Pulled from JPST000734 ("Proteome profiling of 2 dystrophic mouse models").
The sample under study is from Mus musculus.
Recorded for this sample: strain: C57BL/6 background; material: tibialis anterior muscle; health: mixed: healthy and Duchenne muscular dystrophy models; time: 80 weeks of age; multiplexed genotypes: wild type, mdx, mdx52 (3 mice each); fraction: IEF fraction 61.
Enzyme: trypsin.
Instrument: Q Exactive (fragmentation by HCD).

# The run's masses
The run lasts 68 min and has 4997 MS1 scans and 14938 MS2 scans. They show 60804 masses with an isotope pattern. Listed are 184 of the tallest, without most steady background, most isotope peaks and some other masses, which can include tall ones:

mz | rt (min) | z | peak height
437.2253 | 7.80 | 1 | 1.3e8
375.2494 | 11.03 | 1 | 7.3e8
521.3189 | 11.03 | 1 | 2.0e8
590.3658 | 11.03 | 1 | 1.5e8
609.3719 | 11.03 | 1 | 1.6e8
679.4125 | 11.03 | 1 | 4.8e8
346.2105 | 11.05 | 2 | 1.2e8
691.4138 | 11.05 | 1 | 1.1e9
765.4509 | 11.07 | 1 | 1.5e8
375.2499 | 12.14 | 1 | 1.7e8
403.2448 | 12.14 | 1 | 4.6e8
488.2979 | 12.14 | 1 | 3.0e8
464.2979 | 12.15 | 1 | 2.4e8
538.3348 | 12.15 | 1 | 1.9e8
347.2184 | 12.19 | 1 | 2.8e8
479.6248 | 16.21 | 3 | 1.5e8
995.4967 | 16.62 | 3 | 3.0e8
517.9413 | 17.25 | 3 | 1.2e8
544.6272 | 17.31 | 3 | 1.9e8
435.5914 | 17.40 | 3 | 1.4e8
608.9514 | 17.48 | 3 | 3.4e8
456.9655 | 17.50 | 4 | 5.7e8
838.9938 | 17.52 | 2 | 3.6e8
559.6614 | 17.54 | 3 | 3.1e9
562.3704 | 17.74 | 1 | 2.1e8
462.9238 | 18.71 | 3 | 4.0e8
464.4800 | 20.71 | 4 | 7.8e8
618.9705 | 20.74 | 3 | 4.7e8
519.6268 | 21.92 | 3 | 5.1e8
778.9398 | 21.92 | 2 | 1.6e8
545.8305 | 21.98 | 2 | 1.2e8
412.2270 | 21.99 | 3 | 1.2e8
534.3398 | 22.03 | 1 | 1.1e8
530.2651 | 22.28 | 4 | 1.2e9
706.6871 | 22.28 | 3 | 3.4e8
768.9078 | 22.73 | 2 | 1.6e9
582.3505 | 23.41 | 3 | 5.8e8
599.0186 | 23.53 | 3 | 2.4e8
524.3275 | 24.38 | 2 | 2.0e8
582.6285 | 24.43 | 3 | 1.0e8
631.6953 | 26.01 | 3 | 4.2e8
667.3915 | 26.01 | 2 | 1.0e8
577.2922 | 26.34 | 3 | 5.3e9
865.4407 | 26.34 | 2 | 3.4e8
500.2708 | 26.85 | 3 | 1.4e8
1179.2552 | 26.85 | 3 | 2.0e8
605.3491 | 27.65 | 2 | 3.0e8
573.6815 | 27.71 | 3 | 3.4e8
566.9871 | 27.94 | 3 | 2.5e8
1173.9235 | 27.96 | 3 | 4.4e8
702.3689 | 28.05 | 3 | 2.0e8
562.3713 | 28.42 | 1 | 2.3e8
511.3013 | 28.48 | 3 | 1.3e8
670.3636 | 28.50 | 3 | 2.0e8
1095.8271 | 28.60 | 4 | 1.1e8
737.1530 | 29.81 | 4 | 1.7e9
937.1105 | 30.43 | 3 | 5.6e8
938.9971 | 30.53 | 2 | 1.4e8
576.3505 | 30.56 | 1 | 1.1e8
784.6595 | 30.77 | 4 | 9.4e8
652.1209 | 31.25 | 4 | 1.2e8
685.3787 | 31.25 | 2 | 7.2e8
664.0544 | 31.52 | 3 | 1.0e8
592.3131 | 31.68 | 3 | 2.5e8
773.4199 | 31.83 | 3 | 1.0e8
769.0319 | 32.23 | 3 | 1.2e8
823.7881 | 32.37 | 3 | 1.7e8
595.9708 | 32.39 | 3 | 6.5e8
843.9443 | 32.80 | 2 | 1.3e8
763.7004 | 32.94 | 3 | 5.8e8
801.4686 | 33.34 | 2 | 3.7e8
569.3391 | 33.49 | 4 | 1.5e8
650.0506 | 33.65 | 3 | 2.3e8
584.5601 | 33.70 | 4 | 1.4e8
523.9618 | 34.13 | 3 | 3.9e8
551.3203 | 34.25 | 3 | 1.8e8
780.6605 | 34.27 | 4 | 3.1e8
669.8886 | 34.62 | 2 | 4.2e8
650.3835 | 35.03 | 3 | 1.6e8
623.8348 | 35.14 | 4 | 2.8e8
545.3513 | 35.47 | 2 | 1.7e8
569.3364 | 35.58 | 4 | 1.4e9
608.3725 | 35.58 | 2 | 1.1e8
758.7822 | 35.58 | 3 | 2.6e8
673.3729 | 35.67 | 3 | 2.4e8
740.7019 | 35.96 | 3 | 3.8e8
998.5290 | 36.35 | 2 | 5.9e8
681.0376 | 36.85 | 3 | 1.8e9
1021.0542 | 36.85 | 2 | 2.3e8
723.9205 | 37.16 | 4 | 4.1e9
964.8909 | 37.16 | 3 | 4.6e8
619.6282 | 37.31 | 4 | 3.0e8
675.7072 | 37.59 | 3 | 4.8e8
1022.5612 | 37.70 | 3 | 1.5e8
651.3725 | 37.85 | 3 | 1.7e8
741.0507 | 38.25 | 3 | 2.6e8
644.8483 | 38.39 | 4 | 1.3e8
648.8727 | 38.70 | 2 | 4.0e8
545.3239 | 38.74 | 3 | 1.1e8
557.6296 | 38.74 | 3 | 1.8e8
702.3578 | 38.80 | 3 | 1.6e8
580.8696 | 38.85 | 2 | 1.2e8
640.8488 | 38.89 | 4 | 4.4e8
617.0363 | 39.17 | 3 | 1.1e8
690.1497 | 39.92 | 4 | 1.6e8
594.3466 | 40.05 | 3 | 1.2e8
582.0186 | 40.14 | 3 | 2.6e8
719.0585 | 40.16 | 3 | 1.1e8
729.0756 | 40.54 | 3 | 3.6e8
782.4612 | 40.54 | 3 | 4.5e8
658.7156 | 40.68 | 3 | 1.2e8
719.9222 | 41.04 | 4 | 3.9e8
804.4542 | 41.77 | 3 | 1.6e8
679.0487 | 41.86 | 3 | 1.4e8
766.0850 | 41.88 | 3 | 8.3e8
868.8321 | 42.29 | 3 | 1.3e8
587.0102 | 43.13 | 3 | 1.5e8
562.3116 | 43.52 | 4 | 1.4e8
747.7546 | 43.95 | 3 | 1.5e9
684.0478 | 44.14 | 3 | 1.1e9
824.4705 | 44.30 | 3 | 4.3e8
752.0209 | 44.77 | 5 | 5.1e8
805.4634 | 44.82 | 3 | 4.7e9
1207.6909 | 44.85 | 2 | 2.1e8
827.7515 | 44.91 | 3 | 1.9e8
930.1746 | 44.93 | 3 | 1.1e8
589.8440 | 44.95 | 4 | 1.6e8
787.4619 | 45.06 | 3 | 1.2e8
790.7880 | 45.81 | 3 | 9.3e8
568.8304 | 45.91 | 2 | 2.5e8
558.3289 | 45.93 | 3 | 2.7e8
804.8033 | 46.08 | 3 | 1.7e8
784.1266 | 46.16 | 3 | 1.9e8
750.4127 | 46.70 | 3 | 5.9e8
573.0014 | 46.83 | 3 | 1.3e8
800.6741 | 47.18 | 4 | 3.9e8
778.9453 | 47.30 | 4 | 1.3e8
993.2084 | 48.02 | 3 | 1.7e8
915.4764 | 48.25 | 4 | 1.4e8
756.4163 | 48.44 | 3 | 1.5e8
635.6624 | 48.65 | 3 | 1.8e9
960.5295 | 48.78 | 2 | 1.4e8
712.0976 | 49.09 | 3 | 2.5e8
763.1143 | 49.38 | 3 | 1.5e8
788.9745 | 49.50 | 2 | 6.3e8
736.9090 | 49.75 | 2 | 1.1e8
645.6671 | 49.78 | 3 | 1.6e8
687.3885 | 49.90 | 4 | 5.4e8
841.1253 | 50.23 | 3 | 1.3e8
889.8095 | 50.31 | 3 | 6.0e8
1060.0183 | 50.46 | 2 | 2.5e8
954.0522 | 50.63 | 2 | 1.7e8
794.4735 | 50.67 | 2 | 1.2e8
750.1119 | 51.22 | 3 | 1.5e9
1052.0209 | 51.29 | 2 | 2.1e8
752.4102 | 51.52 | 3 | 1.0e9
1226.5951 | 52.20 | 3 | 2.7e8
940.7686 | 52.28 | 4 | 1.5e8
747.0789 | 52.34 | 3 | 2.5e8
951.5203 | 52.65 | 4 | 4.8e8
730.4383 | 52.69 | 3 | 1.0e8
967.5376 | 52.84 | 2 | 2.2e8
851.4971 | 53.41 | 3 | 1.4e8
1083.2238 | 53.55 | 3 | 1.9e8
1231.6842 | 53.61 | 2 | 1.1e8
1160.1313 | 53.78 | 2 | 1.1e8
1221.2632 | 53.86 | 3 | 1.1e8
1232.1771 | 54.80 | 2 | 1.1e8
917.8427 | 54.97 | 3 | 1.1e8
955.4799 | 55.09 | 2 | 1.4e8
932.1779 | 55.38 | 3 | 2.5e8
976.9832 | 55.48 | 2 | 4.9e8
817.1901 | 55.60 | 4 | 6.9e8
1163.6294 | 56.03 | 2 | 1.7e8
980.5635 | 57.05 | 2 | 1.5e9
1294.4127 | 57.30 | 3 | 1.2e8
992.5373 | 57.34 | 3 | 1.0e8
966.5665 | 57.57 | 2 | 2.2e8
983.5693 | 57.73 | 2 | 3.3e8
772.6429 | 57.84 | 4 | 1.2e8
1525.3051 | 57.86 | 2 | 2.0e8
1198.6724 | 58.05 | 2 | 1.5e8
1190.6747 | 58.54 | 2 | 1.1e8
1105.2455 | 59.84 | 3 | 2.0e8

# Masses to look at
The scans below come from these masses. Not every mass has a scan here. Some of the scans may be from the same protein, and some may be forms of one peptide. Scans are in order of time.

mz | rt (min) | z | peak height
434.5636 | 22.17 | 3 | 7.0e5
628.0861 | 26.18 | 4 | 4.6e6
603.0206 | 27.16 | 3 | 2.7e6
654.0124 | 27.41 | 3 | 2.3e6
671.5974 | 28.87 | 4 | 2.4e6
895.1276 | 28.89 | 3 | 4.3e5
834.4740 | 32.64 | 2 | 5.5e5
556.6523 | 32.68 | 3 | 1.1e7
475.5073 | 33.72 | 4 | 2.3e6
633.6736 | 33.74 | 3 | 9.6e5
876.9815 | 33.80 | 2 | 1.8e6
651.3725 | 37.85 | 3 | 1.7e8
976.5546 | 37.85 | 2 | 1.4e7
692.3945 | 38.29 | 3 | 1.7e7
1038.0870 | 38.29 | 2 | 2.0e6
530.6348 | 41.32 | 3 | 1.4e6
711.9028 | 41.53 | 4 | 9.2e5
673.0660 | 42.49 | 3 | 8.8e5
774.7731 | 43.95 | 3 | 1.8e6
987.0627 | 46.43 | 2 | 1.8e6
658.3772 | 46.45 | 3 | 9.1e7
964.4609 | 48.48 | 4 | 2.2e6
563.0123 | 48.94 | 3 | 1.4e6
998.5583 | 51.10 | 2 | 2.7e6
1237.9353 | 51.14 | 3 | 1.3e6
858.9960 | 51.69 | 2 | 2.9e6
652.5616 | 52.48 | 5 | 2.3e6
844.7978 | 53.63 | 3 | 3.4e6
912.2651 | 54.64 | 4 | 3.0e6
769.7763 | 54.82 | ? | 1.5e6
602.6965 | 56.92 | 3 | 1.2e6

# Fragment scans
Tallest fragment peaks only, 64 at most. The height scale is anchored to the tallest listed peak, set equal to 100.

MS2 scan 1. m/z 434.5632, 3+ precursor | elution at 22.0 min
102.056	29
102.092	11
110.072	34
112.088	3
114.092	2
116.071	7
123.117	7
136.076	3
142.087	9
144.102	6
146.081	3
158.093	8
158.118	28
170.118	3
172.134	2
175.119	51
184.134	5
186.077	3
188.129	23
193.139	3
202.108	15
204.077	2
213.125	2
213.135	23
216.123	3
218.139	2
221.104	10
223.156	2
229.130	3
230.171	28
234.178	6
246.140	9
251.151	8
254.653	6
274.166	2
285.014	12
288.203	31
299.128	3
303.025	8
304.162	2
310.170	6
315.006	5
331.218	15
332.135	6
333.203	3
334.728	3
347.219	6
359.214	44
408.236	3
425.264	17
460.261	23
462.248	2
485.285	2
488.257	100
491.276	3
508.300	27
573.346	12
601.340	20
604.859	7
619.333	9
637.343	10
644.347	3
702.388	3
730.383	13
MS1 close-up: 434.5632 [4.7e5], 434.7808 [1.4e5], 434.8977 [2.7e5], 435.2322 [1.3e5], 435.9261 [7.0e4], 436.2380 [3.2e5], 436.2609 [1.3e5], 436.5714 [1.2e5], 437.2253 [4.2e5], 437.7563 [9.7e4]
Matches:
* [TMT6plex]-EEIEM[Oxidation]HLR (confidence 99%)
Peak labels:
* 102.056 = E immonium
* 110.072 = H immonium
* 112.088 = R-NH3 immonium
* 158.093 = y_1-NH3
* 175.119 = y_1
* 213.135 = y_3++
* 223.156 = int HL-CO
* 230.171 = intact tag
* 251.151 = int HL
* 288.203 = y_2
* 331.218 = a_1
* 359.214 = b_1
* 408.236 = y_3-NH3
* 425.264 = y_3
* 460.261 = a_2
* 488.257 = b_2
* 508.300 = y_4-CH4SO
* 573.346 = a_3
* 601.340 = b_3
* 637.343 = y_5-CH4SO
* 702.388 = a_4
* 730.383 = b_4

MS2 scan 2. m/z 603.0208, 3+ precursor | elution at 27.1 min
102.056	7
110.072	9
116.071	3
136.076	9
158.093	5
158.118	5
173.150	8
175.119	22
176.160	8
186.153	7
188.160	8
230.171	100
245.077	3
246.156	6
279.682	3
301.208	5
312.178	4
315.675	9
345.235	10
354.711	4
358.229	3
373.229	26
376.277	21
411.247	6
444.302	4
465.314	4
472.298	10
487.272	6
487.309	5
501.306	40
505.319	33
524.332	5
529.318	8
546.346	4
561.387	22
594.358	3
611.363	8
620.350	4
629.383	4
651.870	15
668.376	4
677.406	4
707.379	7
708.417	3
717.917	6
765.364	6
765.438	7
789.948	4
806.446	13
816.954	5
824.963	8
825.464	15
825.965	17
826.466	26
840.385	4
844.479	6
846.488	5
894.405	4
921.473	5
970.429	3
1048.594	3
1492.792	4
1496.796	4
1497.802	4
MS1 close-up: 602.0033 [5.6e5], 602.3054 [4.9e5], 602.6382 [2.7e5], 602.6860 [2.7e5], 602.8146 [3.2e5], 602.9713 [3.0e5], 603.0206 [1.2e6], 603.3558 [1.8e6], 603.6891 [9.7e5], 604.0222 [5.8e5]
Matches:
* [TMT6plex]-E[Methyl]VGK[TMT6plex]DVSDEK[TMT6plex] (confidence 90%)
Peak labels:
* 102.056 = E immonium
* 230.171 = intact tag
* 345.235 = a_1
* 373.229 = b_1
* 376.277 = y_1
* 444.302 = a_2
* 472.298 = b_2
* 487.309 = y_2-H2O
* 501.306 = b_5++
* 505.319 = y_2
* 529.318 = b_3
* 594.358 = b_7++
* 620.350 = y_3
* 629.383 = int VGK[TMT6plex]D
* 651.870 = b_8++
* 668.376 = y_8++
* 707.379 = y_4
* 717.917 = y_9++
* 806.446 = y_5
* 921.473 = y_6

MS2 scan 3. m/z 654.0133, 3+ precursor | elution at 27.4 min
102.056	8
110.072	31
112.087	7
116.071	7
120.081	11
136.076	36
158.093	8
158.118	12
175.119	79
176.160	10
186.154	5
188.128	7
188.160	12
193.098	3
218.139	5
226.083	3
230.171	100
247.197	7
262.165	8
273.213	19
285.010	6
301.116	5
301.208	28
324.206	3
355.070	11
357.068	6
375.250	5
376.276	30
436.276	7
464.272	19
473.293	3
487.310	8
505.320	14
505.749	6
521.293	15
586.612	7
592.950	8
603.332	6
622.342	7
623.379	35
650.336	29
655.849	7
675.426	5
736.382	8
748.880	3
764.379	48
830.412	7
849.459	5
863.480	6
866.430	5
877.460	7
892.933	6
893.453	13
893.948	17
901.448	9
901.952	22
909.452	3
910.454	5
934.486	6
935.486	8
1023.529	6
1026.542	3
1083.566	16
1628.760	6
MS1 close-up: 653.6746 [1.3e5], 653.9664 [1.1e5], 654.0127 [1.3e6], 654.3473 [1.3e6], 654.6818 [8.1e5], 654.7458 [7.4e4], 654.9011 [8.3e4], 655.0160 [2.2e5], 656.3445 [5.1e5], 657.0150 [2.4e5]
Matches:
* [TMT6plex]-AYGENIGYSEK[TMT6plex]DR (confidence 99%)
Peak labels:
* 102.056 = E immonium
* 112.087 = R-NH3 immonium
* 136.076 = Y immonium
* 158.093 = y_1-NH3
* 175.119 = y_1
* 230.171 = intact tag
* 273.213 = a_1
* 301.116 = int GEN
* 301.208 = b_1
* 324.206 = y_3++
* 436.276 = a_2
* 464.272 = b_2
* 473.293 = int K[TMT6plex]D
* 487.310 = int EK[TMT6plex]
* 521.293 = b_3
* 622.342 = a_4
* 650.336 = b_4
* 655.849 = y_9++
* 736.382 = a_5
* 748.880 = y_11++
* 764.379 = b_5
* 830.412 = y_12++
* 863.480 = y_5
* 877.460 = b_6
* 893.453 = b_12++
* 893.948 = b_12++ M+1
* 934.486 = b_7
* 935.486 = b_7 M+1
* 1026.542 = y_6
* 1083.566 = y_7

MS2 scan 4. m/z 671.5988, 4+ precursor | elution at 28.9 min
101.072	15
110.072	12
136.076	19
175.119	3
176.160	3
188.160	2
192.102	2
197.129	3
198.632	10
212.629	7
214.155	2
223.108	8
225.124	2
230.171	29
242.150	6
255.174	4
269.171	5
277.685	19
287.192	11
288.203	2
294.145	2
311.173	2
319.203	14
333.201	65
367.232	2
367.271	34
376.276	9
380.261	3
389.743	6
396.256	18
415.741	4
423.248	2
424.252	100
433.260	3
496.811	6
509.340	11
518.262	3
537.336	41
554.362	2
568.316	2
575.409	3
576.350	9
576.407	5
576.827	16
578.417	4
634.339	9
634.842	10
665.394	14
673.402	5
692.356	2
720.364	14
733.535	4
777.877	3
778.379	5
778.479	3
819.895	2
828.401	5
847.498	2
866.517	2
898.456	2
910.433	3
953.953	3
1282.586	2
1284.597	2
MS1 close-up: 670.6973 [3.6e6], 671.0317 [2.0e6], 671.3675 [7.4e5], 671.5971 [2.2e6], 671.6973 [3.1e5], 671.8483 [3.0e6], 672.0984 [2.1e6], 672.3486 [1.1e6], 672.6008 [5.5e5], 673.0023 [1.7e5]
Matches:
* [TMT6plex]-GHIQLSYTDGDDC[Carbamidomethyl]GSDK[TMT6plex]K[TMT6plex] (confidence 99%)
Peak labels:
* 101.072 = Q immonium
* 110.072 = H immonium
* 136.076 = Y immonium
* 212.629 = b_2++
* 214.155 = int IQ-CO
* 230.171 = intact tag
* 242.150 = int IQ
* 269.171 = b_3++
* 287.192 = b_1
* 333.201 = b_4++
* 367.271 = y_2++
* 376.276 = y_1
* 389.743 = b_5++
* 396.256 = a_2
* 424.252 = b_2
* 433.260 = b_6++
* 496.811 = y_5++
* 509.340 = a_3
* 537.336 = b_3
* 568.316 = y_6-NH3++
* 576.827 = y_6++
* 634.339 = y_7++
* 634.842 = y_7++ M+1
* 665.394 = b_4
* 720.364 = y_9++
* 733.535 = y_2
* 777.877 = y_10++
* 778.379 = y_10++ M+1
* 778.479 = b_5
* 819.895 = y_11-NH3++
* 828.401 = y_11++
* 847.498 = b_6-H2O

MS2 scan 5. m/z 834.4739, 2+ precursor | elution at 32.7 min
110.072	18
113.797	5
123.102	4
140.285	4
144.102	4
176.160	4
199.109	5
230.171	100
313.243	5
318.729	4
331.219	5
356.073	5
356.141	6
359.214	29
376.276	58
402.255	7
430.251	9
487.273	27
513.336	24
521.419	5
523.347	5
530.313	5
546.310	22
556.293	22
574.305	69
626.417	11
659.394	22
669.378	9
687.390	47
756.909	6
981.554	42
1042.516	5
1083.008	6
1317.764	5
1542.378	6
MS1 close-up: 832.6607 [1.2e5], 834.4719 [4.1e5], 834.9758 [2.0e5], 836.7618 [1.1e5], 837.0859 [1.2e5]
Matches:
* [TMT6plex]-EAGSIPEELHK[TMT6plex] (confidence 99%)
Peak labels:
* 110.072 = H immonium
* 230.171 = intact tag
* 331.219 = a_1
* 359.214 = b_1
* 376.276 = y_1
* 402.255 = a_2
* 430.251 = b_2
* 487.273 = b_3
* 513.336 = y_2
* 546.310 = a_4
* 556.293 = b_4-H2O
* 574.305 = b_4
* 626.417 = y_3
* 659.394 = a_5
* 669.378 = b_5-H2O
* 687.390 = b_5
* 981.554 = y_6

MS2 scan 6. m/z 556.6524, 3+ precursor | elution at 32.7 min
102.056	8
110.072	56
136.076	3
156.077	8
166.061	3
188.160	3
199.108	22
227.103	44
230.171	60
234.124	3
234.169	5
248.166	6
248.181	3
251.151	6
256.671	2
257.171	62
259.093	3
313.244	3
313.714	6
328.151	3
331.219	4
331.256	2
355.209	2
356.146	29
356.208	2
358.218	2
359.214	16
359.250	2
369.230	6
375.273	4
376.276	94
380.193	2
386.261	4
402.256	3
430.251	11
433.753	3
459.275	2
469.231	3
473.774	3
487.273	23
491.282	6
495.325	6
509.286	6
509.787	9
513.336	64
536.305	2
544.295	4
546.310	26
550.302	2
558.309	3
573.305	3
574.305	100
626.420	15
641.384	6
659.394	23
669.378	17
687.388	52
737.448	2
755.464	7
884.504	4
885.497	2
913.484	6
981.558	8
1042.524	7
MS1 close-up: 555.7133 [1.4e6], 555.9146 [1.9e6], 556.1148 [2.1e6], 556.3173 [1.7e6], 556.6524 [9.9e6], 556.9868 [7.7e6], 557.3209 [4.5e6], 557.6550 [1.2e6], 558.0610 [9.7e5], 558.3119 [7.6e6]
Same neutral mass as scan 5, at another charge and at about the same time. Shared peaks include scan 5's b_2, b_3, b_4, b_5, y_1, y_2, y_3 and y_6.
Matches:
* [TMT6plex]-EAGSIPEELHK[TMT6plex] (confidence 99%)
Peak labels:
* 102.056 = E immonium
* 110.072 = H immonium
* 199.108 = int PE-CO
* 227.103 = int PE
* 230.171 = intact tag
* 251.151 = int LH
* 257.171 = y_2++
* 259.093 = int EE
* 313.714 = y_3++
* 331.219 = a_1
* 356.146 = int PEE
* 359.214 = b_1
* 359.250 = y_1-NH3
* 369.230 = y_4-H2O++
* 376.276 = y_1
* 380.193 = int ELH
* 402.256 = a_2
* 430.251 = b_2
* 433.753 = y_5-H2O++
* 459.275 = a_3
* 469.231 = int IPEE
* 487.273 = b_3
* 491.282 = y_6++
* 495.325 = y_2-H2O
* 513.336 = y_2
* 546.310 = a_4
* 574.305 = b_4
* 626.420 = y_3
* 659.394 = a_5
* 669.378 = b_5-H2O
* 687.388 = b_5
* 737.448 = y_4-H2O
* 755.464 = y_4
* 884.504 = y_5
* 913.484 = b_7
* 981.558 = y_6
* 1042.524 = b_8

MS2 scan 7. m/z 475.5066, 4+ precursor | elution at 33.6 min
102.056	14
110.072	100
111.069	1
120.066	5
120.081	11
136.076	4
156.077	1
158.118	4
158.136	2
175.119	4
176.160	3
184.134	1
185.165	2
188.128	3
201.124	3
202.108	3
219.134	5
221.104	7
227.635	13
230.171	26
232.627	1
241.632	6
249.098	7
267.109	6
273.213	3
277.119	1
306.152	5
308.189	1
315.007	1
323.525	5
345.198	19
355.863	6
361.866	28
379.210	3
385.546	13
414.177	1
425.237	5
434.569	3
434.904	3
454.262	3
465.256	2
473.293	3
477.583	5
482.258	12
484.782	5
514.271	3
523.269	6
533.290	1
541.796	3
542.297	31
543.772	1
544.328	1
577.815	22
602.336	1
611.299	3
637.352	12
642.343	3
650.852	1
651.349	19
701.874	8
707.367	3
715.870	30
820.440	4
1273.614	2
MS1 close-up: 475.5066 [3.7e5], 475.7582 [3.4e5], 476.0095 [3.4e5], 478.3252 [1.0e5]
Matches:
* [TMT6plex]-DHEK[TMT6plex]DAFEHIVT (confidence 99%)
Peak labels:
* 102.056 = y_1-H2O
* 110.072 = H immonium
* 120.066 = y_1
* 120.081 = F immonium
* 201.124 = y_2-H2O
* 219.134 = y_2
* 230.171 = intact tag
* 232.627 = b_2-H2O++
* 241.632 = b_2++
* 249.098 = int HE-H2O
* 267.109 = int HE
* 277.119 = int FE
* 306.152 = b_3++
* 323.525 = b_4+++
* 345.198 = b_1
* 361.866 = b_5+++
* 385.546 = b_6+++
* 414.177 = int FEH
* 434.569 = b_7+++
* 434.904 = b_7+++ M+1
* 454.262 = a_2
* 473.293 = int K[TMT6plex]D
* 477.583 = b_8+++
* 482.258 = b_2
* 484.782 = b_4++
* 523.269 = b_9+++
* 533.290 = b_5-H2O++
* 542.297 = b_5++
* 544.328 = int K[TMT6plex]DA
* 577.815 = b_6++
* 602.336 = int EK[TMT6plex]D
* 611.299 = b_3
* 642.343 = b_7-H2O++
* 651.349 = b_7++
* 715.870 = b_8++

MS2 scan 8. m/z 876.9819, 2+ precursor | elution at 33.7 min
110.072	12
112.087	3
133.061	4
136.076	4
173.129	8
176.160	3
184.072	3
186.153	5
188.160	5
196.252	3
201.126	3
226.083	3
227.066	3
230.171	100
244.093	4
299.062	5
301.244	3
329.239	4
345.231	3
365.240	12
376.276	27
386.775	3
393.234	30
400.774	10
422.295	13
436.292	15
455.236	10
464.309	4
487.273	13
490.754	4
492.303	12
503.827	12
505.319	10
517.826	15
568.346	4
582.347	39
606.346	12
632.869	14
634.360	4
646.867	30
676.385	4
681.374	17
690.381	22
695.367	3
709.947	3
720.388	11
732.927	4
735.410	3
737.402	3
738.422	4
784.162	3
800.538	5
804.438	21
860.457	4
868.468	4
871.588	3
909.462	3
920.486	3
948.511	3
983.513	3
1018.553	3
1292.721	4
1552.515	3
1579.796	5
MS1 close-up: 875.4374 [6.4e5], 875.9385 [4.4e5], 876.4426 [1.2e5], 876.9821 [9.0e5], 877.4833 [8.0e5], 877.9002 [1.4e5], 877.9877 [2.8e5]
Matches:
* [TMT6plex]-YVNNLNATEEK[TMT6plex] (confidence 99%)
Peak labels:
* 136.076 = Y immonium
* 230.171 = intact tag
* 365.240 = a_1
* 376.276 = y_1
* 393.234 = b_1
* 464.309 = a_2
* 492.303 = b_2
* 505.319 = y_2
* 606.346 = b_3
* 634.360 = y_3
* 720.388 = b_4
* 735.410 = y_4
* 868.468 = precursor-NH3++
* 920.486 = y_6
* 1018.553 = b_7

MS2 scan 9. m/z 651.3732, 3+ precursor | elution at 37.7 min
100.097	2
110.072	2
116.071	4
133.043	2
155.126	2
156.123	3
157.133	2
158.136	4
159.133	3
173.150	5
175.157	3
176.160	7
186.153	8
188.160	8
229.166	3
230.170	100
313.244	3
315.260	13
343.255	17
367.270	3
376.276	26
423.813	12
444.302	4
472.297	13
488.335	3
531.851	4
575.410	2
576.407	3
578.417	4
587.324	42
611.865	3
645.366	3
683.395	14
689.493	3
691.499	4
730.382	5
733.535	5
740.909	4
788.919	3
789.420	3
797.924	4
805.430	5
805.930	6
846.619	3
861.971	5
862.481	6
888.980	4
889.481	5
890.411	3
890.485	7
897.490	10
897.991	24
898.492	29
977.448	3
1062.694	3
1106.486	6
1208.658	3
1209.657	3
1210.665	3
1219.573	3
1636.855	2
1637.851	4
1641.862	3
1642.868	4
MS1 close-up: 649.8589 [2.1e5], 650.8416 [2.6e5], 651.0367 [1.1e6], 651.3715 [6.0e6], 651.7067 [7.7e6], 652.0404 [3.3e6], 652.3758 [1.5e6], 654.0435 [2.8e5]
Matches:
* [TMT6plex]-LEDEC[Carbamidomethyl]TELK[TMT6plex]K[TMT6plex] (confidence 99%)
Peak labels:
* 133.043 = C(cam) immonium
* 230.170 = intact tag
* 315.260 = a_1
* 343.255 = b_1
* 367.270 = y_2++
* 376.276 = y_1
* 423.813 = y_3++
* 444.302 = a_2
* 472.297 = b_2
* 488.335 = y_4++
* 587.324 = b_3
* 645.366 = precursor-H2O+++
* 683.395 = y_7++
* 733.535 = y_2
* 740.909 = y_8++
* 788.919 = b_9++
* 789.420 = b_9++ M+1
* 805.430 = y_9++
* 805.930 = y_9++ M+1
* 846.619 = y_3
* 977.448 = b_6
* 1106.486 = b_7
* 1219.573 = b_8

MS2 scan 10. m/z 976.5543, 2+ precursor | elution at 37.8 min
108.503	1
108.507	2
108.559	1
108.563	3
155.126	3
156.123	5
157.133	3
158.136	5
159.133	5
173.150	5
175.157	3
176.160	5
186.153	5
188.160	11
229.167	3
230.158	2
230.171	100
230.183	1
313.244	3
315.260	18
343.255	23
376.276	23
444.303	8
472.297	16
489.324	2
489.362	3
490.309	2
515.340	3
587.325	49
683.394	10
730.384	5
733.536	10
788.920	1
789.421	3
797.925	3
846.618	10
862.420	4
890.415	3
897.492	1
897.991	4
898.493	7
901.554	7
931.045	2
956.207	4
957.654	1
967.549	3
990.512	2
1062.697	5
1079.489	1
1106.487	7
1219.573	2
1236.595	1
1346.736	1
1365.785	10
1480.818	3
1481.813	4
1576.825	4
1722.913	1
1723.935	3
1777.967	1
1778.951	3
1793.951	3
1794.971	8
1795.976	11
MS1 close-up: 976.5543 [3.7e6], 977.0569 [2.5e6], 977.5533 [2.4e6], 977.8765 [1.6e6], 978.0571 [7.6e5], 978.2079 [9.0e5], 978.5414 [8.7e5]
The same neutral mass as scan 9, at another charge and at about the same time. Recurring here: scan 9's b_3, b_7, b_8, b_9++, y_1, y_2, y_3 and y_7++.
Matches:
* [TMT6plex]-LEDEC[Carbamidomethyl]TELK[TMT6plex]K[TMT6plex] (confidence 95%)
Peak labels:
* 230.171 = intact tag
* 315.260 = a_1
* 343.255 = b_1
* 376.276 = y_1
* 444.303 = a_2
* 472.297 = b_2
* 587.325 = b_3
* 683.394 = y_7++
* 733.536 = y_2
* 788.920 = b_9++
* 846.618 = y_3
* 957.654 = y_4-H2O
* 967.549 = precursor-H2O++
* 1106.487 = b_7
* 1219.573 = b_8
* 1365.785 = y_7
* 1480.818 = y_8
* 1481.813 = y_8 M+1
* 1576.825 = b_9

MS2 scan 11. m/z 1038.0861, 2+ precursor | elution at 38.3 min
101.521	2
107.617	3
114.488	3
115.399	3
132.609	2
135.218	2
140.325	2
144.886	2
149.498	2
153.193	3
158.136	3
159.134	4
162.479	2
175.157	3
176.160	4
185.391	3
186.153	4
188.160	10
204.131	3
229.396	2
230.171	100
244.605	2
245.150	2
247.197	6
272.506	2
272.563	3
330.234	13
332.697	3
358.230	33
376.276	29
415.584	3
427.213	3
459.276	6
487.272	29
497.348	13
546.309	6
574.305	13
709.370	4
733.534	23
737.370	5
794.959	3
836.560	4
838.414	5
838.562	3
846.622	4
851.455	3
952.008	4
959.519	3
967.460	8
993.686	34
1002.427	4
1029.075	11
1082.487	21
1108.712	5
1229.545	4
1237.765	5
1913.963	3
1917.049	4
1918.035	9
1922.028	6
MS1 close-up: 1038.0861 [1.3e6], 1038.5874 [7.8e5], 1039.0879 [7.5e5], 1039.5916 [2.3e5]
Matches:
* [TMT6plex]-QESYTEDFIK[TMT6plex]K[TMT6plex] (confidence 99%)
Peak labels:
* 230.171 = intact tag
* 330.234 = a_1
* 358.230 = b_1
* 376.276 = y_1
* 459.276 = a_2
* 487.272 = b_2
* 546.309 = a_3
* 574.305 = b_3
* 709.370 = a_4
* 733.534 = y_2
* 737.370 = b_4
* 794.959 = y_9++
* 838.414 = b_5
* 846.622 = y_3
* 967.460 = b_6
* 993.686 = y_4
* 1029.075 = precursor-H2O++
* 1082.487 = b_7
* 1108.712 = y_5
* 1229.545 = b_8
* 1237.765 = y_6

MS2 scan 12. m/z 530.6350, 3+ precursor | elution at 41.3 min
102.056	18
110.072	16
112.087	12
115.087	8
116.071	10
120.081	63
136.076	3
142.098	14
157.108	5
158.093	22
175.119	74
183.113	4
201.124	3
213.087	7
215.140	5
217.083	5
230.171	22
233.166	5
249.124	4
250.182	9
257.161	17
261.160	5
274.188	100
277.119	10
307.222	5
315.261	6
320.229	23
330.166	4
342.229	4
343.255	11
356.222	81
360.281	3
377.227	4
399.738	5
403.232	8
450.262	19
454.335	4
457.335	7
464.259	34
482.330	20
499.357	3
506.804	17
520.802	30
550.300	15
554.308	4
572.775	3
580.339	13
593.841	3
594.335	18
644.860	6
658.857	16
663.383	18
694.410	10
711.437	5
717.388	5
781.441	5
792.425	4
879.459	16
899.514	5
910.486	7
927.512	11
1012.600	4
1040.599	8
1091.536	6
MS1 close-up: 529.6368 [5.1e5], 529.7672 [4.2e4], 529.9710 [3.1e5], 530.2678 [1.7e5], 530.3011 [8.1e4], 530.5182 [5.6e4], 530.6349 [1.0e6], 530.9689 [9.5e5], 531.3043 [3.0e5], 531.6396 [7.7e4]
Matches:
* [TMT6plex]-IRPDSELFEVR (confidence 99%)
Peak labels:
* 102.056 = E immonium
* 112.087 = R-NH3 immonium
* 120.081 = F immonium
* 157.108 = y_1-H2O
* 158.093 = y_1-NH3
* 175.119 = y_1
* 213.087 = int PD
* 217.083 = int SE
* 230.171 = intact tag
* 233.166 = int LF-CO
* 249.124 = int FE-CO
* 250.182 = b_2++
* 257.161 = y_2-NH3
* 261.160 = int LF
* 274.188 = y_2
* 277.119 = int FE
* 315.261 = a_1
* 330.166 = int SEL
* 343.255 = b_1
* 356.222 = b_4++
* 399.738 = b_5++
* 403.232 = y_3
* 464.259 = b_6++
* 482.330 = b_2-NH3
* 499.357 = b_2
* 520.802 = b_7++
* 550.300 = y_4
* 594.335 = b_8++
* 658.857 = b_9++
* 663.383 = y_5
* 694.410 = b_4-NH3
* 711.437 = b_4
* 781.441 = b_5-NH3
* 792.425 = y_6
* 879.459 = y_7
* 899.514 = a_6
* 910.486 = b_6-NH3
* 927.512 = b_6
* 1012.600 = a_7
* 1040.599 = b_7
* 1091.536 = y_9

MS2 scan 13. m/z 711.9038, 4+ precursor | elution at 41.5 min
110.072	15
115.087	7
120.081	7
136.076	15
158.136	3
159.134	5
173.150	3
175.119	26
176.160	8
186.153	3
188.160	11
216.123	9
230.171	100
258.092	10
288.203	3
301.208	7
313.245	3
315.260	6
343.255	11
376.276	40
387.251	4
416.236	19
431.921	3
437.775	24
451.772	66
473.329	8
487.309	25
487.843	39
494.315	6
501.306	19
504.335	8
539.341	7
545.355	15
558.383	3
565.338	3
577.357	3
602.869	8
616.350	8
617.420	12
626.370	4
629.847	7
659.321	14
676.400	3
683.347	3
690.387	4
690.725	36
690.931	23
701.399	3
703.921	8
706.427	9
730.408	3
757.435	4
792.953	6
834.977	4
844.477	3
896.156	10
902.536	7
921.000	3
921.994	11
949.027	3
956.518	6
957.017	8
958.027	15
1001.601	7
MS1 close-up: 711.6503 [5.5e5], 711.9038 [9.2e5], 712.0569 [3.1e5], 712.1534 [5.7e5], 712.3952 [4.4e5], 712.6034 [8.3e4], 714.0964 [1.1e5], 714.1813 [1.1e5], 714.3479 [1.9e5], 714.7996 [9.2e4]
Matches:
* [TMT6plex]-ADK[TMT6plex]EVPC[Carbamidomethyl]YAFDDK[TMT6plex]LQK[TMT6plex] at M+1 (confidence 99%)
Peak labels:
* 120.081 = F immonium
* 136.076 = Y immonium
* 230.171 = intact tag
* 258.092 = int PC[Carbamidomethyl]
* 301.208 = b_1
* 376.276 = y_1
* 387.251 = b_3++
* 416.236 = b_2
* 451.772 = b_4++
* 487.309 = y_2-NH3
* 487.843 = y_4++
* 501.306 = b_5++
* 504.335 = y_2
* 545.355 = y_5++
* 602.869 = y_6++
* 617.420 = y_3
* 629.847 = b_7++
* 676.400 = y_7++
* 701.399 = int DK[TMT6plex]EV
* 902.536 = b_4
* 921.994 = y_11++
* 1001.601 = b_5

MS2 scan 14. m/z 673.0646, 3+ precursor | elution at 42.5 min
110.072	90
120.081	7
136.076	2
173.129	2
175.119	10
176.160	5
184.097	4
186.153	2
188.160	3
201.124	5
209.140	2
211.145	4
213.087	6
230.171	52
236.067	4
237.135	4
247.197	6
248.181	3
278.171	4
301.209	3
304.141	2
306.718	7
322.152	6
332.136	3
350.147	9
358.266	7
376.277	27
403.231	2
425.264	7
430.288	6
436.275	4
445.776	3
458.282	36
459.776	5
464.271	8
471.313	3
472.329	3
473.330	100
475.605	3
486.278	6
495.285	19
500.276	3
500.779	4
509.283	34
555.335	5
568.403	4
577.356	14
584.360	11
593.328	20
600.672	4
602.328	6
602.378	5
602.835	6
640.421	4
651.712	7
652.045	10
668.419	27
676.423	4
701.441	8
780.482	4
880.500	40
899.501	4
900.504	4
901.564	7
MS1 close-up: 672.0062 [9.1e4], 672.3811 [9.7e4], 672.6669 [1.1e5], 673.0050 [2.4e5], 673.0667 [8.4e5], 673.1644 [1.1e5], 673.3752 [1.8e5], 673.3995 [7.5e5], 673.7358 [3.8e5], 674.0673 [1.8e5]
Matches:
* [TMT6plex]-K[Succinyl]PLPDHVSIVEPK[TMT6plex] (confidence 90%)
Peak labels:
* 110.072 = H immonium
* 173.129 = int SI-CO
* 201.124 = int SI
* 209.140 = int HV-CO
* 211.145 = int PL
* 213.087 = int PD
* 230.171 = intact tag
* 237.135 = int HV
* 278.171 = b_2++
* 350.147 = int PDH
* 358.266 = y_1-H2O
* 376.277 = y_1
* 430.288 = a_1
* 458.282 = b_1
* 473.330 = y_2
* 500.276 = b_6-H2O++
* 500.779 = b_6-H2O++ M+1
* 509.283 = b_6++
* 555.335 = b_2
* 584.360 = y_3-H2O
* 593.328 = b_8-H2O++
* 602.328 = b_8++
* 602.378 = y_3
* 602.835 = b_8++ M+1
* 640.421 = a_3
* 668.419 = b_3
* 701.441 = y_4
* 880.500 = b_5
* 901.564 = y_6

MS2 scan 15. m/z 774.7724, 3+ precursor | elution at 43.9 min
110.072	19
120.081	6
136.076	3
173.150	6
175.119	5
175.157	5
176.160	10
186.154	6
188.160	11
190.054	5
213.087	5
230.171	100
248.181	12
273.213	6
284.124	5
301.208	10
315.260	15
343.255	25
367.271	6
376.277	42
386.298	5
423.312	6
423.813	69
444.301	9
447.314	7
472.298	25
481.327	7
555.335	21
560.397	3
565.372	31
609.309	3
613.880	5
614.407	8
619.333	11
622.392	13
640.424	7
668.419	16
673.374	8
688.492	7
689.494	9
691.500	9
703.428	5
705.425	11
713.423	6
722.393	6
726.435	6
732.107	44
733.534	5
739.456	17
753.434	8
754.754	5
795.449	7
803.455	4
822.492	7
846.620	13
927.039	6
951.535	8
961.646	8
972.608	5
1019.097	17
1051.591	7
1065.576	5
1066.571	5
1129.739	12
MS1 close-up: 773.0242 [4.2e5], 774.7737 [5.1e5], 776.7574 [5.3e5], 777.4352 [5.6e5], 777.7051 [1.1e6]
Matches:
* [TMT6plex]-LEM[Oxidation]IAM[Oxidation]ENPADLK[TMT6plex]K[TMT6plex] (confidence 99%)
Peak labels:
* 230.171 = intact tag
* 284.124 = int PAD
* 315.260 = a_1
* 343.255 = b_1
* 367.271 = y_2++
* 376.277 = y_1
* 423.813 = y_3++
* 444.301 = a_2
* 472.298 = b_2
* 481.327 = y_4++
* 555.335 = b_3-CH4SO
* 565.372 = y_6++
* 613.880 = y_7-NH3++
* 619.333 = b_3
* 622.392 = y_7++
* 668.419 = b_4-CH4SO
* 733.534 = y_2
* 739.456 = b_5-CH4SO
* 803.455 = b_5
* 846.620 = y_3
* 961.646 = y_4
* 1129.739 = y_6

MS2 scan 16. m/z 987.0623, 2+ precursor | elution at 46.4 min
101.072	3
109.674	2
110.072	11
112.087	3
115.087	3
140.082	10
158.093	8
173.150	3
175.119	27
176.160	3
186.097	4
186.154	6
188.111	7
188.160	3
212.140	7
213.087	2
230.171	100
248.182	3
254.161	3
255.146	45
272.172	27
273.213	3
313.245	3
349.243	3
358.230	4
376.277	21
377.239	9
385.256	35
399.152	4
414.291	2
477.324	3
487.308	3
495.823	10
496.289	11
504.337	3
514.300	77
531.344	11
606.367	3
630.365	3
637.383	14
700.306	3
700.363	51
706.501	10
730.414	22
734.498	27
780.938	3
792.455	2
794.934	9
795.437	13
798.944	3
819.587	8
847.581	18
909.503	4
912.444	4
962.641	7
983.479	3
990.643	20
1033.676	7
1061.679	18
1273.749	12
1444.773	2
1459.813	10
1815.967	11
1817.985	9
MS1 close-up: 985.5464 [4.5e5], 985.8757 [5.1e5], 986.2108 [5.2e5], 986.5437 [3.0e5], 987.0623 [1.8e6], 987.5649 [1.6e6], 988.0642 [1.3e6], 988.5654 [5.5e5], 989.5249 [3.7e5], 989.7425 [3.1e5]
Matches:
* [TMT6plex]-FK[TMT6plex]LE[Methyl]APDADELPR (confidence 90%)
Peak labels:
* 112.087 = R-NH3 immonium
* 158.093 = y_1-NH3
* 175.119 = y_1
* 213.087 = int PD
* 230.171 = intact tag
* 254.161 = y_2-H2O
* 255.146 = y_2-NH3
* 272.172 = y_2
* 349.243 = a_1
* 377.239 = b_1
* 385.256 = y_3
* 399.152 = int PDAD
* 496.289 = y_4-H2O
* 514.300 = y_4
* 637.383 = b_7++
* 700.363 = y_6
* 706.501 = a_2
* 730.414 = b_9++
* 734.498 = b_2
* 794.934 = b_10++
* 795.437 = b_10++ M+1
* 798.944 = y_12++
* 819.587 = a_3
* 847.581 = b_3
* 912.444 = y_8
* 962.641 = a_4
* 983.479 = y_9
* 990.643 = b_4
* 1033.676 = a_5
* 1061.679 = b_5
* 1273.749 = b_7
* 1459.813 = b_9

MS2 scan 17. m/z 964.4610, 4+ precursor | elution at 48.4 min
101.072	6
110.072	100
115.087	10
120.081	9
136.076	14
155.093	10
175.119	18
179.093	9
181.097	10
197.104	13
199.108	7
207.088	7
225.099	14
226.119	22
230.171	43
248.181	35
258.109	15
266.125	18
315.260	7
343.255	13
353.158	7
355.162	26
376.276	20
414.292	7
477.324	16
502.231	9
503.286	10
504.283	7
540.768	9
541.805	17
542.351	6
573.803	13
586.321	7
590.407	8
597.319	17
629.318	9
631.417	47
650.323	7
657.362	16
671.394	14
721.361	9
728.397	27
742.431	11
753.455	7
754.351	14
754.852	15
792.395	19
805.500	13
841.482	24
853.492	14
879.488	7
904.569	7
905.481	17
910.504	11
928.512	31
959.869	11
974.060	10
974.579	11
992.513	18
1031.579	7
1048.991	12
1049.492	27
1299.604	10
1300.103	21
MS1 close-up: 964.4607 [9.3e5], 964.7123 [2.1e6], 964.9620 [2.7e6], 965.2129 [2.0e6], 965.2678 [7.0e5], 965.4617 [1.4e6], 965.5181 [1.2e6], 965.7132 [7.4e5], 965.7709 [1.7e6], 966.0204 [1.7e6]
Matches:
* [TMT6plex]-LC[Carbamidomethyl]M[Oxidation]AALSHQPQEFPTYVEPTNDEIC[Carbamidomethyl]EAFRR (confidence 90%)
Peak labels:
* 101.072 = Q immonium
* 110.072 = H immonium
* 120.081 = F immonium
* 136.076 = Y immonium
* 175.119 = y_1
* 230.171 = intact tag
* 315.260 = a_1
* 343.255 = b_1
* 353.158 = int SHQ
* 355.162 = int PQE
* 502.231 = int PQEF
* 503.286 = b_2
* 540.768 = y_8++
* 586.321 = b_3-CH4SO
* 629.318 = b_9++
* 650.323 = b_3
* 657.362 = b_4-CH4SO
* 721.361 = b_4
* 728.397 = b_5-CH4SO
* 754.351 = y_12++
* 754.852 = y_12++ M+1
* 792.395 = b_5
* 841.482 = b_6-CH4SO
* 905.481 = b_6
* 928.512 = b_7-CH4SO
* 992.513 = b_7
* 1048.991 = y_17++
* 1049.492 = y_17++ M+1
* 1299.604 = y_21++
* 1300.103 = y_21++ M+1

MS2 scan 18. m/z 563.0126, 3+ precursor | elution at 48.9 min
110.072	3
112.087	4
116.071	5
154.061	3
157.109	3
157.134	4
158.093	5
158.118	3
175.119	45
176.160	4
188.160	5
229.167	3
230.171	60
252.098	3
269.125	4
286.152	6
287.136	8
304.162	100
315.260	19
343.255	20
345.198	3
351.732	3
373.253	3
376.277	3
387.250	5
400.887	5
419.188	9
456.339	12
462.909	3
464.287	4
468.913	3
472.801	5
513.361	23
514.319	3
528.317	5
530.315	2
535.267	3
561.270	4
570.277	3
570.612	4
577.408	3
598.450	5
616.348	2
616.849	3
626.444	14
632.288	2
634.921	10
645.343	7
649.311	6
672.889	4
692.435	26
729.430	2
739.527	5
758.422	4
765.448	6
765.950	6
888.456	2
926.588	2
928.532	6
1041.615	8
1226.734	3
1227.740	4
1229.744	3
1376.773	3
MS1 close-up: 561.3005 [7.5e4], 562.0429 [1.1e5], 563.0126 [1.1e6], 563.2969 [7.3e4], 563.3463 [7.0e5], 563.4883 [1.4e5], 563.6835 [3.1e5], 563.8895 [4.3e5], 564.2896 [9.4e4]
Matches:
* [TMT6plex]-ILGLLGK[TMT6plex]DDER (confidence 99%)
Peak labels:
* 112.087 = R-NH3 immonium
* 157.109 = y_1-H2O
* 158.093 = y_1-NH3
* 175.119 = y_1
* 230.171 = intact tag
* 286.152 = y_2-H2O
* 287.136 = y_2-NH3
* 304.162 = y_2
* 315.260 = a_1
* 343.255 = b_1
* 419.188 = y_3
* 456.339 = b_2
* 513.361 = b_3
* 530.315 = int GK[TMT6plex]D
* 577.408 = b_7++
* 598.450 = a_4
* 616.348 = y_9++
* 616.849 = y_9++ M+1
* 626.444 = b_4
* 634.921 = b_8++
* 645.343 = int GK[TMT6plex]DD
* 672.889 = y_10++
* 692.435 = b_9++
* 739.527 = b_5

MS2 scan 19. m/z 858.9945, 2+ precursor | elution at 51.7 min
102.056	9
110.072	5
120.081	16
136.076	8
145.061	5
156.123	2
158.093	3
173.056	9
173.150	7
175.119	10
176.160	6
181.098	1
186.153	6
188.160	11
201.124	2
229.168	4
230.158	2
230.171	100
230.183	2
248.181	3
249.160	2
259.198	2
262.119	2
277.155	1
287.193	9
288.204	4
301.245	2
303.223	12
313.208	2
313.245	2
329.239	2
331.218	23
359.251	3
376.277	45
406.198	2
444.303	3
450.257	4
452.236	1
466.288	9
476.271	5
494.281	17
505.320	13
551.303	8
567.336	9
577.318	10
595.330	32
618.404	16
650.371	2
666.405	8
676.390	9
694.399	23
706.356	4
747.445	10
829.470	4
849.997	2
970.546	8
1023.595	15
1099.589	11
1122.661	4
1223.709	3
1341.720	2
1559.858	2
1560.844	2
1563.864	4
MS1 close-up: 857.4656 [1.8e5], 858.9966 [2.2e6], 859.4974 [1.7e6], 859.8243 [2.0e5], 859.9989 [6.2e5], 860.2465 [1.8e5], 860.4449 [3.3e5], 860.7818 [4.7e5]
Matches:
* [TMT6plex]-TYTVYLELEK[TMT6plex] (confidence 99%)
Peak labels:
* 102.056 = E immonium
* 136.076 = Y immonium
* 201.124 = int TV
* 230.171 = intact tag
* 249.160 = int YL-CO
* 277.155 = int YL
* 303.223 = a_1
* 331.218 = b_1
* 359.251 = y_1-NH3
* 376.277 = y_1
* 406.198 = int YLE
* 466.288 = a_2
* 476.271 = b_2-H2O
* 494.281 = b_2
* 505.320 = y_2
* 567.336 = a_3
* 577.318 = b_3-H2O
* 595.330 = b_3
* 618.404 = y_3
* 666.405 = a_4
* 676.390 = b_4-H2O
* 694.399 = b_4
* 747.445 = y_4
* 849.997 = precursor-H2O++
* 970.546 = b_6
* 1023.595 = y_6
* 1099.589 = b_7
* 1122.661 = y_7
* 1223.709 = y_8
* 1341.720 = b_9

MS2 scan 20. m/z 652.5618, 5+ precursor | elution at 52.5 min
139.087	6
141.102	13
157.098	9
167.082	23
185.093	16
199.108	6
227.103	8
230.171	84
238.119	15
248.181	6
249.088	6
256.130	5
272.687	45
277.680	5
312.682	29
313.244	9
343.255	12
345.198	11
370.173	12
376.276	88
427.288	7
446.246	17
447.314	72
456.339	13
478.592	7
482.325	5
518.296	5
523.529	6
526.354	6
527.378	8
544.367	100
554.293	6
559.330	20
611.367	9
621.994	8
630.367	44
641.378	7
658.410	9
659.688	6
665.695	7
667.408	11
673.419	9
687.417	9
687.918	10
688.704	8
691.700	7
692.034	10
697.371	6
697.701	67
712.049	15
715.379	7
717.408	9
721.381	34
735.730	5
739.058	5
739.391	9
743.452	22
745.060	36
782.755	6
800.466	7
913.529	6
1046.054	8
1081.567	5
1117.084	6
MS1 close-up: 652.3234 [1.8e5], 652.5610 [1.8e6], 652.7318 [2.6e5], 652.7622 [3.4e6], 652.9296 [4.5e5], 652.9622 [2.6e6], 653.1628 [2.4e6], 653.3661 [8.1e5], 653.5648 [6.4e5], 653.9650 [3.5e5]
Matches:
* [TMT6plex]-DTIALLC[Carbamidomethyl]K[TMT6plex]PEPELNAAIPSANPAK[TMT6plex] + a calcium ion in place of two protons (+37.947 Da) (site open) (confidence 90%)
Peak labels:
* 157.098 = int PS-CO
* 167.082 = int PS-H2O
* 185.093 = int PS
* 199.108 = int PE-CO
* 227.103 = int PE
* 230.171 = intact tag
* 238.119 = int PSA-H2O
* 256.130 = int PSA
* 272.687 = y_3++
* 345.198 = b_1
* 370.173 = int PSAN
* 376.276 = y_1
* 446.246 = b_2
* 447.314 = y_2
* 518.296 = int C[Carbamidomethyl]K[TMT6plex]
* 526.354 = y_3-H2O
* 544.367 = y_3
* 559.330 = b_3
* 630.367 = b_4
* 641.378 = y_4-NH3
* 658.410 = y_4
* 687.417 = b_8++
* 687.918 = b_8++ M+1
* 743.452 = b_5
* 800.466 = b_10++
* 913.529 = y_7
* 1046.054 = b_14++
* 1081.567 = b_15++
* 1117.084 = b_16++

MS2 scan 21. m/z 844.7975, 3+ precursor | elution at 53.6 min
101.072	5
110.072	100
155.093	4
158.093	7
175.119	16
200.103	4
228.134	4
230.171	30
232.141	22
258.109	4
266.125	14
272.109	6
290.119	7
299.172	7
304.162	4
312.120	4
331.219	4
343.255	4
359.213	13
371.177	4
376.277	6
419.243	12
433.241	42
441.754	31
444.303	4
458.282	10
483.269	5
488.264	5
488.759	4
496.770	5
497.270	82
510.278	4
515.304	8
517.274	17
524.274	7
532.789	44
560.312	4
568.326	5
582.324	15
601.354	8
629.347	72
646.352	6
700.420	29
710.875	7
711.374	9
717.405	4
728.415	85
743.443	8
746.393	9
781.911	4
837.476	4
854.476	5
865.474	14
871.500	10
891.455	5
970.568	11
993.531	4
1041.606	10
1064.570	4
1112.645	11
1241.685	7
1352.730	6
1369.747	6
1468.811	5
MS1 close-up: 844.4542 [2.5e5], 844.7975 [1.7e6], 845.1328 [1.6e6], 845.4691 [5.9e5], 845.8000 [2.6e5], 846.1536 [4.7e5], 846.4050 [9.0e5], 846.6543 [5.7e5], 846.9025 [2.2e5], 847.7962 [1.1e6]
Matches:
* [TMT6plex]-EVGNVHQAVQEAAVQLLGVEGR (confidence 99%)
Peak labels:
* 101.072 = Q immonium
* 110.072 = H immonium
* 158.093 = y_1-NH3
* 175.119 = y_1
* 200.103 = int QA
* 228.134 = int VQ
* 230.171 = intact tag
* 232.141 = y_2
* 258.109 = int QE
* 266.125 = int HQ
* 299.172 = int QAV
* 331.219 = a_1
* 359.213 = b_1
* 433.241 = b_6++
* 458.282 = b_2
* 488.264 = b_7-H2O++
* 488.759 = b_7-NH3++
* 497.270 = b_7++
* 515.304 = b_3
* 517.274 = y_5
* 524.274 = b_8-NH3++
* 532.789 = b_8++
* 582.324 = b_9++
* 601.354 = a_4
* 629.347 = b_4
* 646.352 = b_10++
* 700.420 = a_5
* 710.875 = b_11++
* 711.374 = b_11++ M+1
* 728.415 = b_5
* 743.443 = y_7
* 746.393 = b_12++
* 781.911 = b_13++
* 837.476 = a_6
* 854.476 = y_8-NH3
* 865.474 = b_6
* 871.500 = y_8
* 970.568 = y_9
* 993.531 = b_7
* 1041.606 = y_10
* 1064.570 = b_8
* 1112.645 = y_11
* 1241.685 = y_12
* 1352.730 = y_13-NH3
* 1369.747 = y_13
* 1468.811 = y_14

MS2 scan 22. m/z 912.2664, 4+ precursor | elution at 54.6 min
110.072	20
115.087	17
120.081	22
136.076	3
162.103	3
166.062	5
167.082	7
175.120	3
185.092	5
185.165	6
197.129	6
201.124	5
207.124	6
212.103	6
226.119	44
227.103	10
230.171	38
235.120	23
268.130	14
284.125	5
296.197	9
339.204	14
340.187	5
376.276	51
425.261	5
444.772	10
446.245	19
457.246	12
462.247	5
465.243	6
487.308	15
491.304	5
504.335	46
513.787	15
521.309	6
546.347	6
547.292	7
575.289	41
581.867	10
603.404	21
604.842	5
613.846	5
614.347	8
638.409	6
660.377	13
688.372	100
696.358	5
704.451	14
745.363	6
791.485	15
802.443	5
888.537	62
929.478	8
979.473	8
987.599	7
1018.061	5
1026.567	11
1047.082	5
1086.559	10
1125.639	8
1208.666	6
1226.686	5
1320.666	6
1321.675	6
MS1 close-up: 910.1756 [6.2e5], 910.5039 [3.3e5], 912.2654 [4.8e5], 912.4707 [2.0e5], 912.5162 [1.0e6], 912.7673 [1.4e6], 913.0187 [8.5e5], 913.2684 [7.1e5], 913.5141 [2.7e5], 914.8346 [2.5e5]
Matches:
* [TMT6plex]-TDELPQLVTLPHPNLHGPEILDVPSTVQK[TMT6plex] (confidence 99%)
Peak labels:
* 110.072 = H immonium
* 167.082 = int PS-H2O
* 185.092 = int PS
* 197.129 = int VP
* 201.124 = int VT
* 207.124 = int PH-CO
* 212.103 = int PN
* 226.119 = int PQ
* 227.103 = int PE
* 230.171 = intact tag
* 235.120 = int PH
* 284.125 = int GPE
* 339.204 = int LPQ
* 340.187 = int ELP
* 376.276 = y_1
* 444.772 = y_6++
* 446.245 = b_2
* 462.247 = int HPNL
* 487.308 = y_2-NH3
* 504.335 = y_2
* 547.292 = a_3
* 575.289 = b_3
* 603.404 = y_3
* 660.377 = a_4
* 688.372 = b_4
* 696.358 = int PHPNLH
* 704.451 = y_4
* 791.485 = y_5
* 888.537 = y_6
* 987.599 = y_7
* 1018.061 = b_16++
* 1026.567 = b_7
* 1125.639 = b_8
* 1208.666 = b_9-H2O
* 1226.686 = b_9

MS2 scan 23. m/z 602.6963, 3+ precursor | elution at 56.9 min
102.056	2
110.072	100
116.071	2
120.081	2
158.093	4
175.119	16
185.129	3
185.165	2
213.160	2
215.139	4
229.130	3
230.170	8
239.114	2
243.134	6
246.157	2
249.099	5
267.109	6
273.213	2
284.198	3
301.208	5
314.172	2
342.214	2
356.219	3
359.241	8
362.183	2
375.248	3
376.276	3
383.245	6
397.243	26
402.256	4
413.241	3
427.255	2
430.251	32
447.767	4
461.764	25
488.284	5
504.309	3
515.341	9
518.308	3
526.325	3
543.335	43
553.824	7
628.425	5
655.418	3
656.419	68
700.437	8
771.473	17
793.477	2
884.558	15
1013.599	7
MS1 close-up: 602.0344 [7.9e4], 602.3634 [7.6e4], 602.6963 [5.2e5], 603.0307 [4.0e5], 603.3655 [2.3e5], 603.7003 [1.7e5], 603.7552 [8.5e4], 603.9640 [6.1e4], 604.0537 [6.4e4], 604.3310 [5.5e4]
Matches:
* [TMT6plex]-AEILHEIAVLELAR (confidence 99%)
Peak labels:
* 102.056 = E immonium
* 110.072 = H immonium
* 158.093 = y_1-NH3
* 175.119 = y_1
* 185.129 = int IA
* 185.165 = int VL-CO
* 213.160 = int VL
* 215.139 = int EI-CO
* 229.130 = y_2-NH3
* 230.170 = intact tag
* 239.114 = int HE-CO
* 243.134 = int EI
* 246.157 = y_2
* 249.099 = int HE-H2O
* 267.109 = int HE
* 273.213 = a_1
* 284.198 = int IAV
* 301.208 = b_1
* 314.172 = int EIA
* 342.214 = y_3-NH3
* 356.219 = int EIL
* 359.241 = y_3
* 397.243 = b_5++
* 402.256 = a_2
* 413.241 = int EIAV
* 427.255 = int LELA
* 430.251 = b_2
* 461.764 = b_6++
* 488.284 = y_4
* 515.341 = a_3
* 518.308 = b_7++
* 543.335 = b_3
* 553.824 = b_8++
* 628.425 = a_4
* 656.419 = b_4
* 700.437 = y_6
* 771.473 = y_7
* 793.477 = b_5
* 884.558 = y_8
* 1013.599 = y_9

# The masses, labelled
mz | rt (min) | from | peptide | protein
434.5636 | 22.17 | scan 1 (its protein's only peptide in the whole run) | [TMT6plex]-EEIEM[Oxidation]HLR | Csgalnact2 (rests on one peptide)
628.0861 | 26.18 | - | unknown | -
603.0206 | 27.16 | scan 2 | [TMT6plex]-E[Methyl]VGK[TMT6plex]DVSDEK[TMT6plex] | Cs
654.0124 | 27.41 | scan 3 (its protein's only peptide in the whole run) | [TMT6plex]-AYGENIGYSEK[TMT6plex]DR | Atp1b1 (rests on one peptide)
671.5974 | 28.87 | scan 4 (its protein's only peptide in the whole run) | [TMT6plex]-GHIQLSYTDGDDC[Carbamidomethyl]GSDK[TMT6plex]K[TMT6plex] | Igf2r (rests on one peptide)
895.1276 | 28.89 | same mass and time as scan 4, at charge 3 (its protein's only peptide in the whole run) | [TMT6plex]-GHIQLSYTDGDDC[Carbamidomethyl]GSDK[TMT6plex]K[TMT6plex] | Igf2r (rests on one peptide)
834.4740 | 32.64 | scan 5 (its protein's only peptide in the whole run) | [TMT6plex]-EAGSIPEELHK[TMT6plex] | Fto (rests on one peptide)
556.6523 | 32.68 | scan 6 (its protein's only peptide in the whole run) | [TMT6plex]-EAGSIPEELHK[TMT6plex] | Fto (rests on one peptide)
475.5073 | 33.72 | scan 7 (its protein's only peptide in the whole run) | [TMT6plex]-DHEK[TMT6plex]DAFEHIVT | Nampt (rests on one peptide)
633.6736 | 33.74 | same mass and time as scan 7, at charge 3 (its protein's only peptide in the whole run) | [TMT6plex]-DHEK[TMT6plex]DAFEHIVT | Nampt (rests on one peptide)
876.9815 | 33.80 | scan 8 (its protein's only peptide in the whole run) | [TMT6plex]-YVNNLNATEEK[TMT6plex] | Sod2 (rests on one peptide)
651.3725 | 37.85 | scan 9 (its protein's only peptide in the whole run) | [TMT6plex]-LEDEC[Carbamidomethyl]TELK[TMT6plex]K[TMT6plex] | Myh7b (rests on one peptide)
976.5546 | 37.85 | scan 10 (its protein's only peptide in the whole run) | [TMT6plex]-LEDEC[Carbamidomethyl]TELK[TMT6plex]K[TMT6plex] | Myh7b (rests on one peptide)
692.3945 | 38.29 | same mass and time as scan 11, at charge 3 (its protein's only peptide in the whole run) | [TMT6plex]-QESYTEDFIK[TMT6plex]K[TMT6plex] | Mrps9 (rests on one peptide)
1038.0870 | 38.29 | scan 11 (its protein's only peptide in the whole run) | [TMT6plex]-QESYTEDFIK[TMT6plex]K[TMT6plex] | Mrps9 (rests on one peptide)
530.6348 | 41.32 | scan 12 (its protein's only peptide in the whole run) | [TMT6plex]-IRPDSELFEVR | Golga1 (rests on one peptide)
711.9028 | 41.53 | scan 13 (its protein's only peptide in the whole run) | [TMT6plex]-ADK[TMT6plex]EVPC[Carbamidomethyl]YAFDDK[TMT6plex]LQK[TMT6plex] at M+1 | Igf2r (rests on one peptide)
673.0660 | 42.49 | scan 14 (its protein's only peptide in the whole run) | [TMT6plex]-K[Succinyl]PLPDHVSIVEPK[TMT6plex] | Rps3 (rests on one peptide)
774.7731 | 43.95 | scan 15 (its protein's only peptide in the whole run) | [TMT6plex]-LEM[Oxidation]IAM[Oxidation]ENPADLK[TMT6plex]K[TMT6plex] | Ube3a (rests on one peptide)
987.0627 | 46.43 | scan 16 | [TMT6plex]-FK[TMT6plex]LE[Methyl]APDADELPR | Aco2
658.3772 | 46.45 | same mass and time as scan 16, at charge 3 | [TMT6plex]-FK[TMT6plex]LE[Methyl]APDADELPR | Aco2
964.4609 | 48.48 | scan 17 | [TMT6plex]-LC[Carbamidomethyl]M[Oxidation]AALSHQPQEFPTYVEPTNDEIC[Carbamidomethyl]EAFRR | Gc
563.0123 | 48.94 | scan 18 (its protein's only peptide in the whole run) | [TMT6plex]-ILGLLGK[TMT6plex]DDER | Ap4e1 (rests on one peptide)
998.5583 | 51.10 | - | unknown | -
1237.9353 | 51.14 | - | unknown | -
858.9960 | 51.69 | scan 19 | [TMT6plex]-TYTVYLELEK[TMT6plex] | Yars1
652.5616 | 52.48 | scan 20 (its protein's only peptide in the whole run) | [TMT6plex]-DTIALLC[Carbamidomethyl]K[TMT6plex]PEPELNAAIPSANPAK[TMT6plex] + a calcium ion in place of two protons (+37.947 Da) (site open) | Pdcd6ip (rests on one peptide)
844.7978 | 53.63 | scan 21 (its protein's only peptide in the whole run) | [TMT6plex]-EVGNVHQAVQEAAVQLLGVEGR | Fars2 (rests on one peptide)
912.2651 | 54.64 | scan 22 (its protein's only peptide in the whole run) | [TMT6plex]-TDELPQLVTLPHPNLHGPEILDVPSTVQK[TMT6plex] | Fn1 (rests on one peptide)
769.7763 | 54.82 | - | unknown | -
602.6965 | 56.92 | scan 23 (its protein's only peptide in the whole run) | [TMT6plex]-AEILHEIAVLELAR | Stk17b (rests on one peptide)

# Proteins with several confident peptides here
- Scans 4 and 13: 2 peptides of Cation-independent mannose-6-phosphate receptor (Igf2r, Q07113). These scans cover residues 163-178 and 554-571 of its 2483 residues.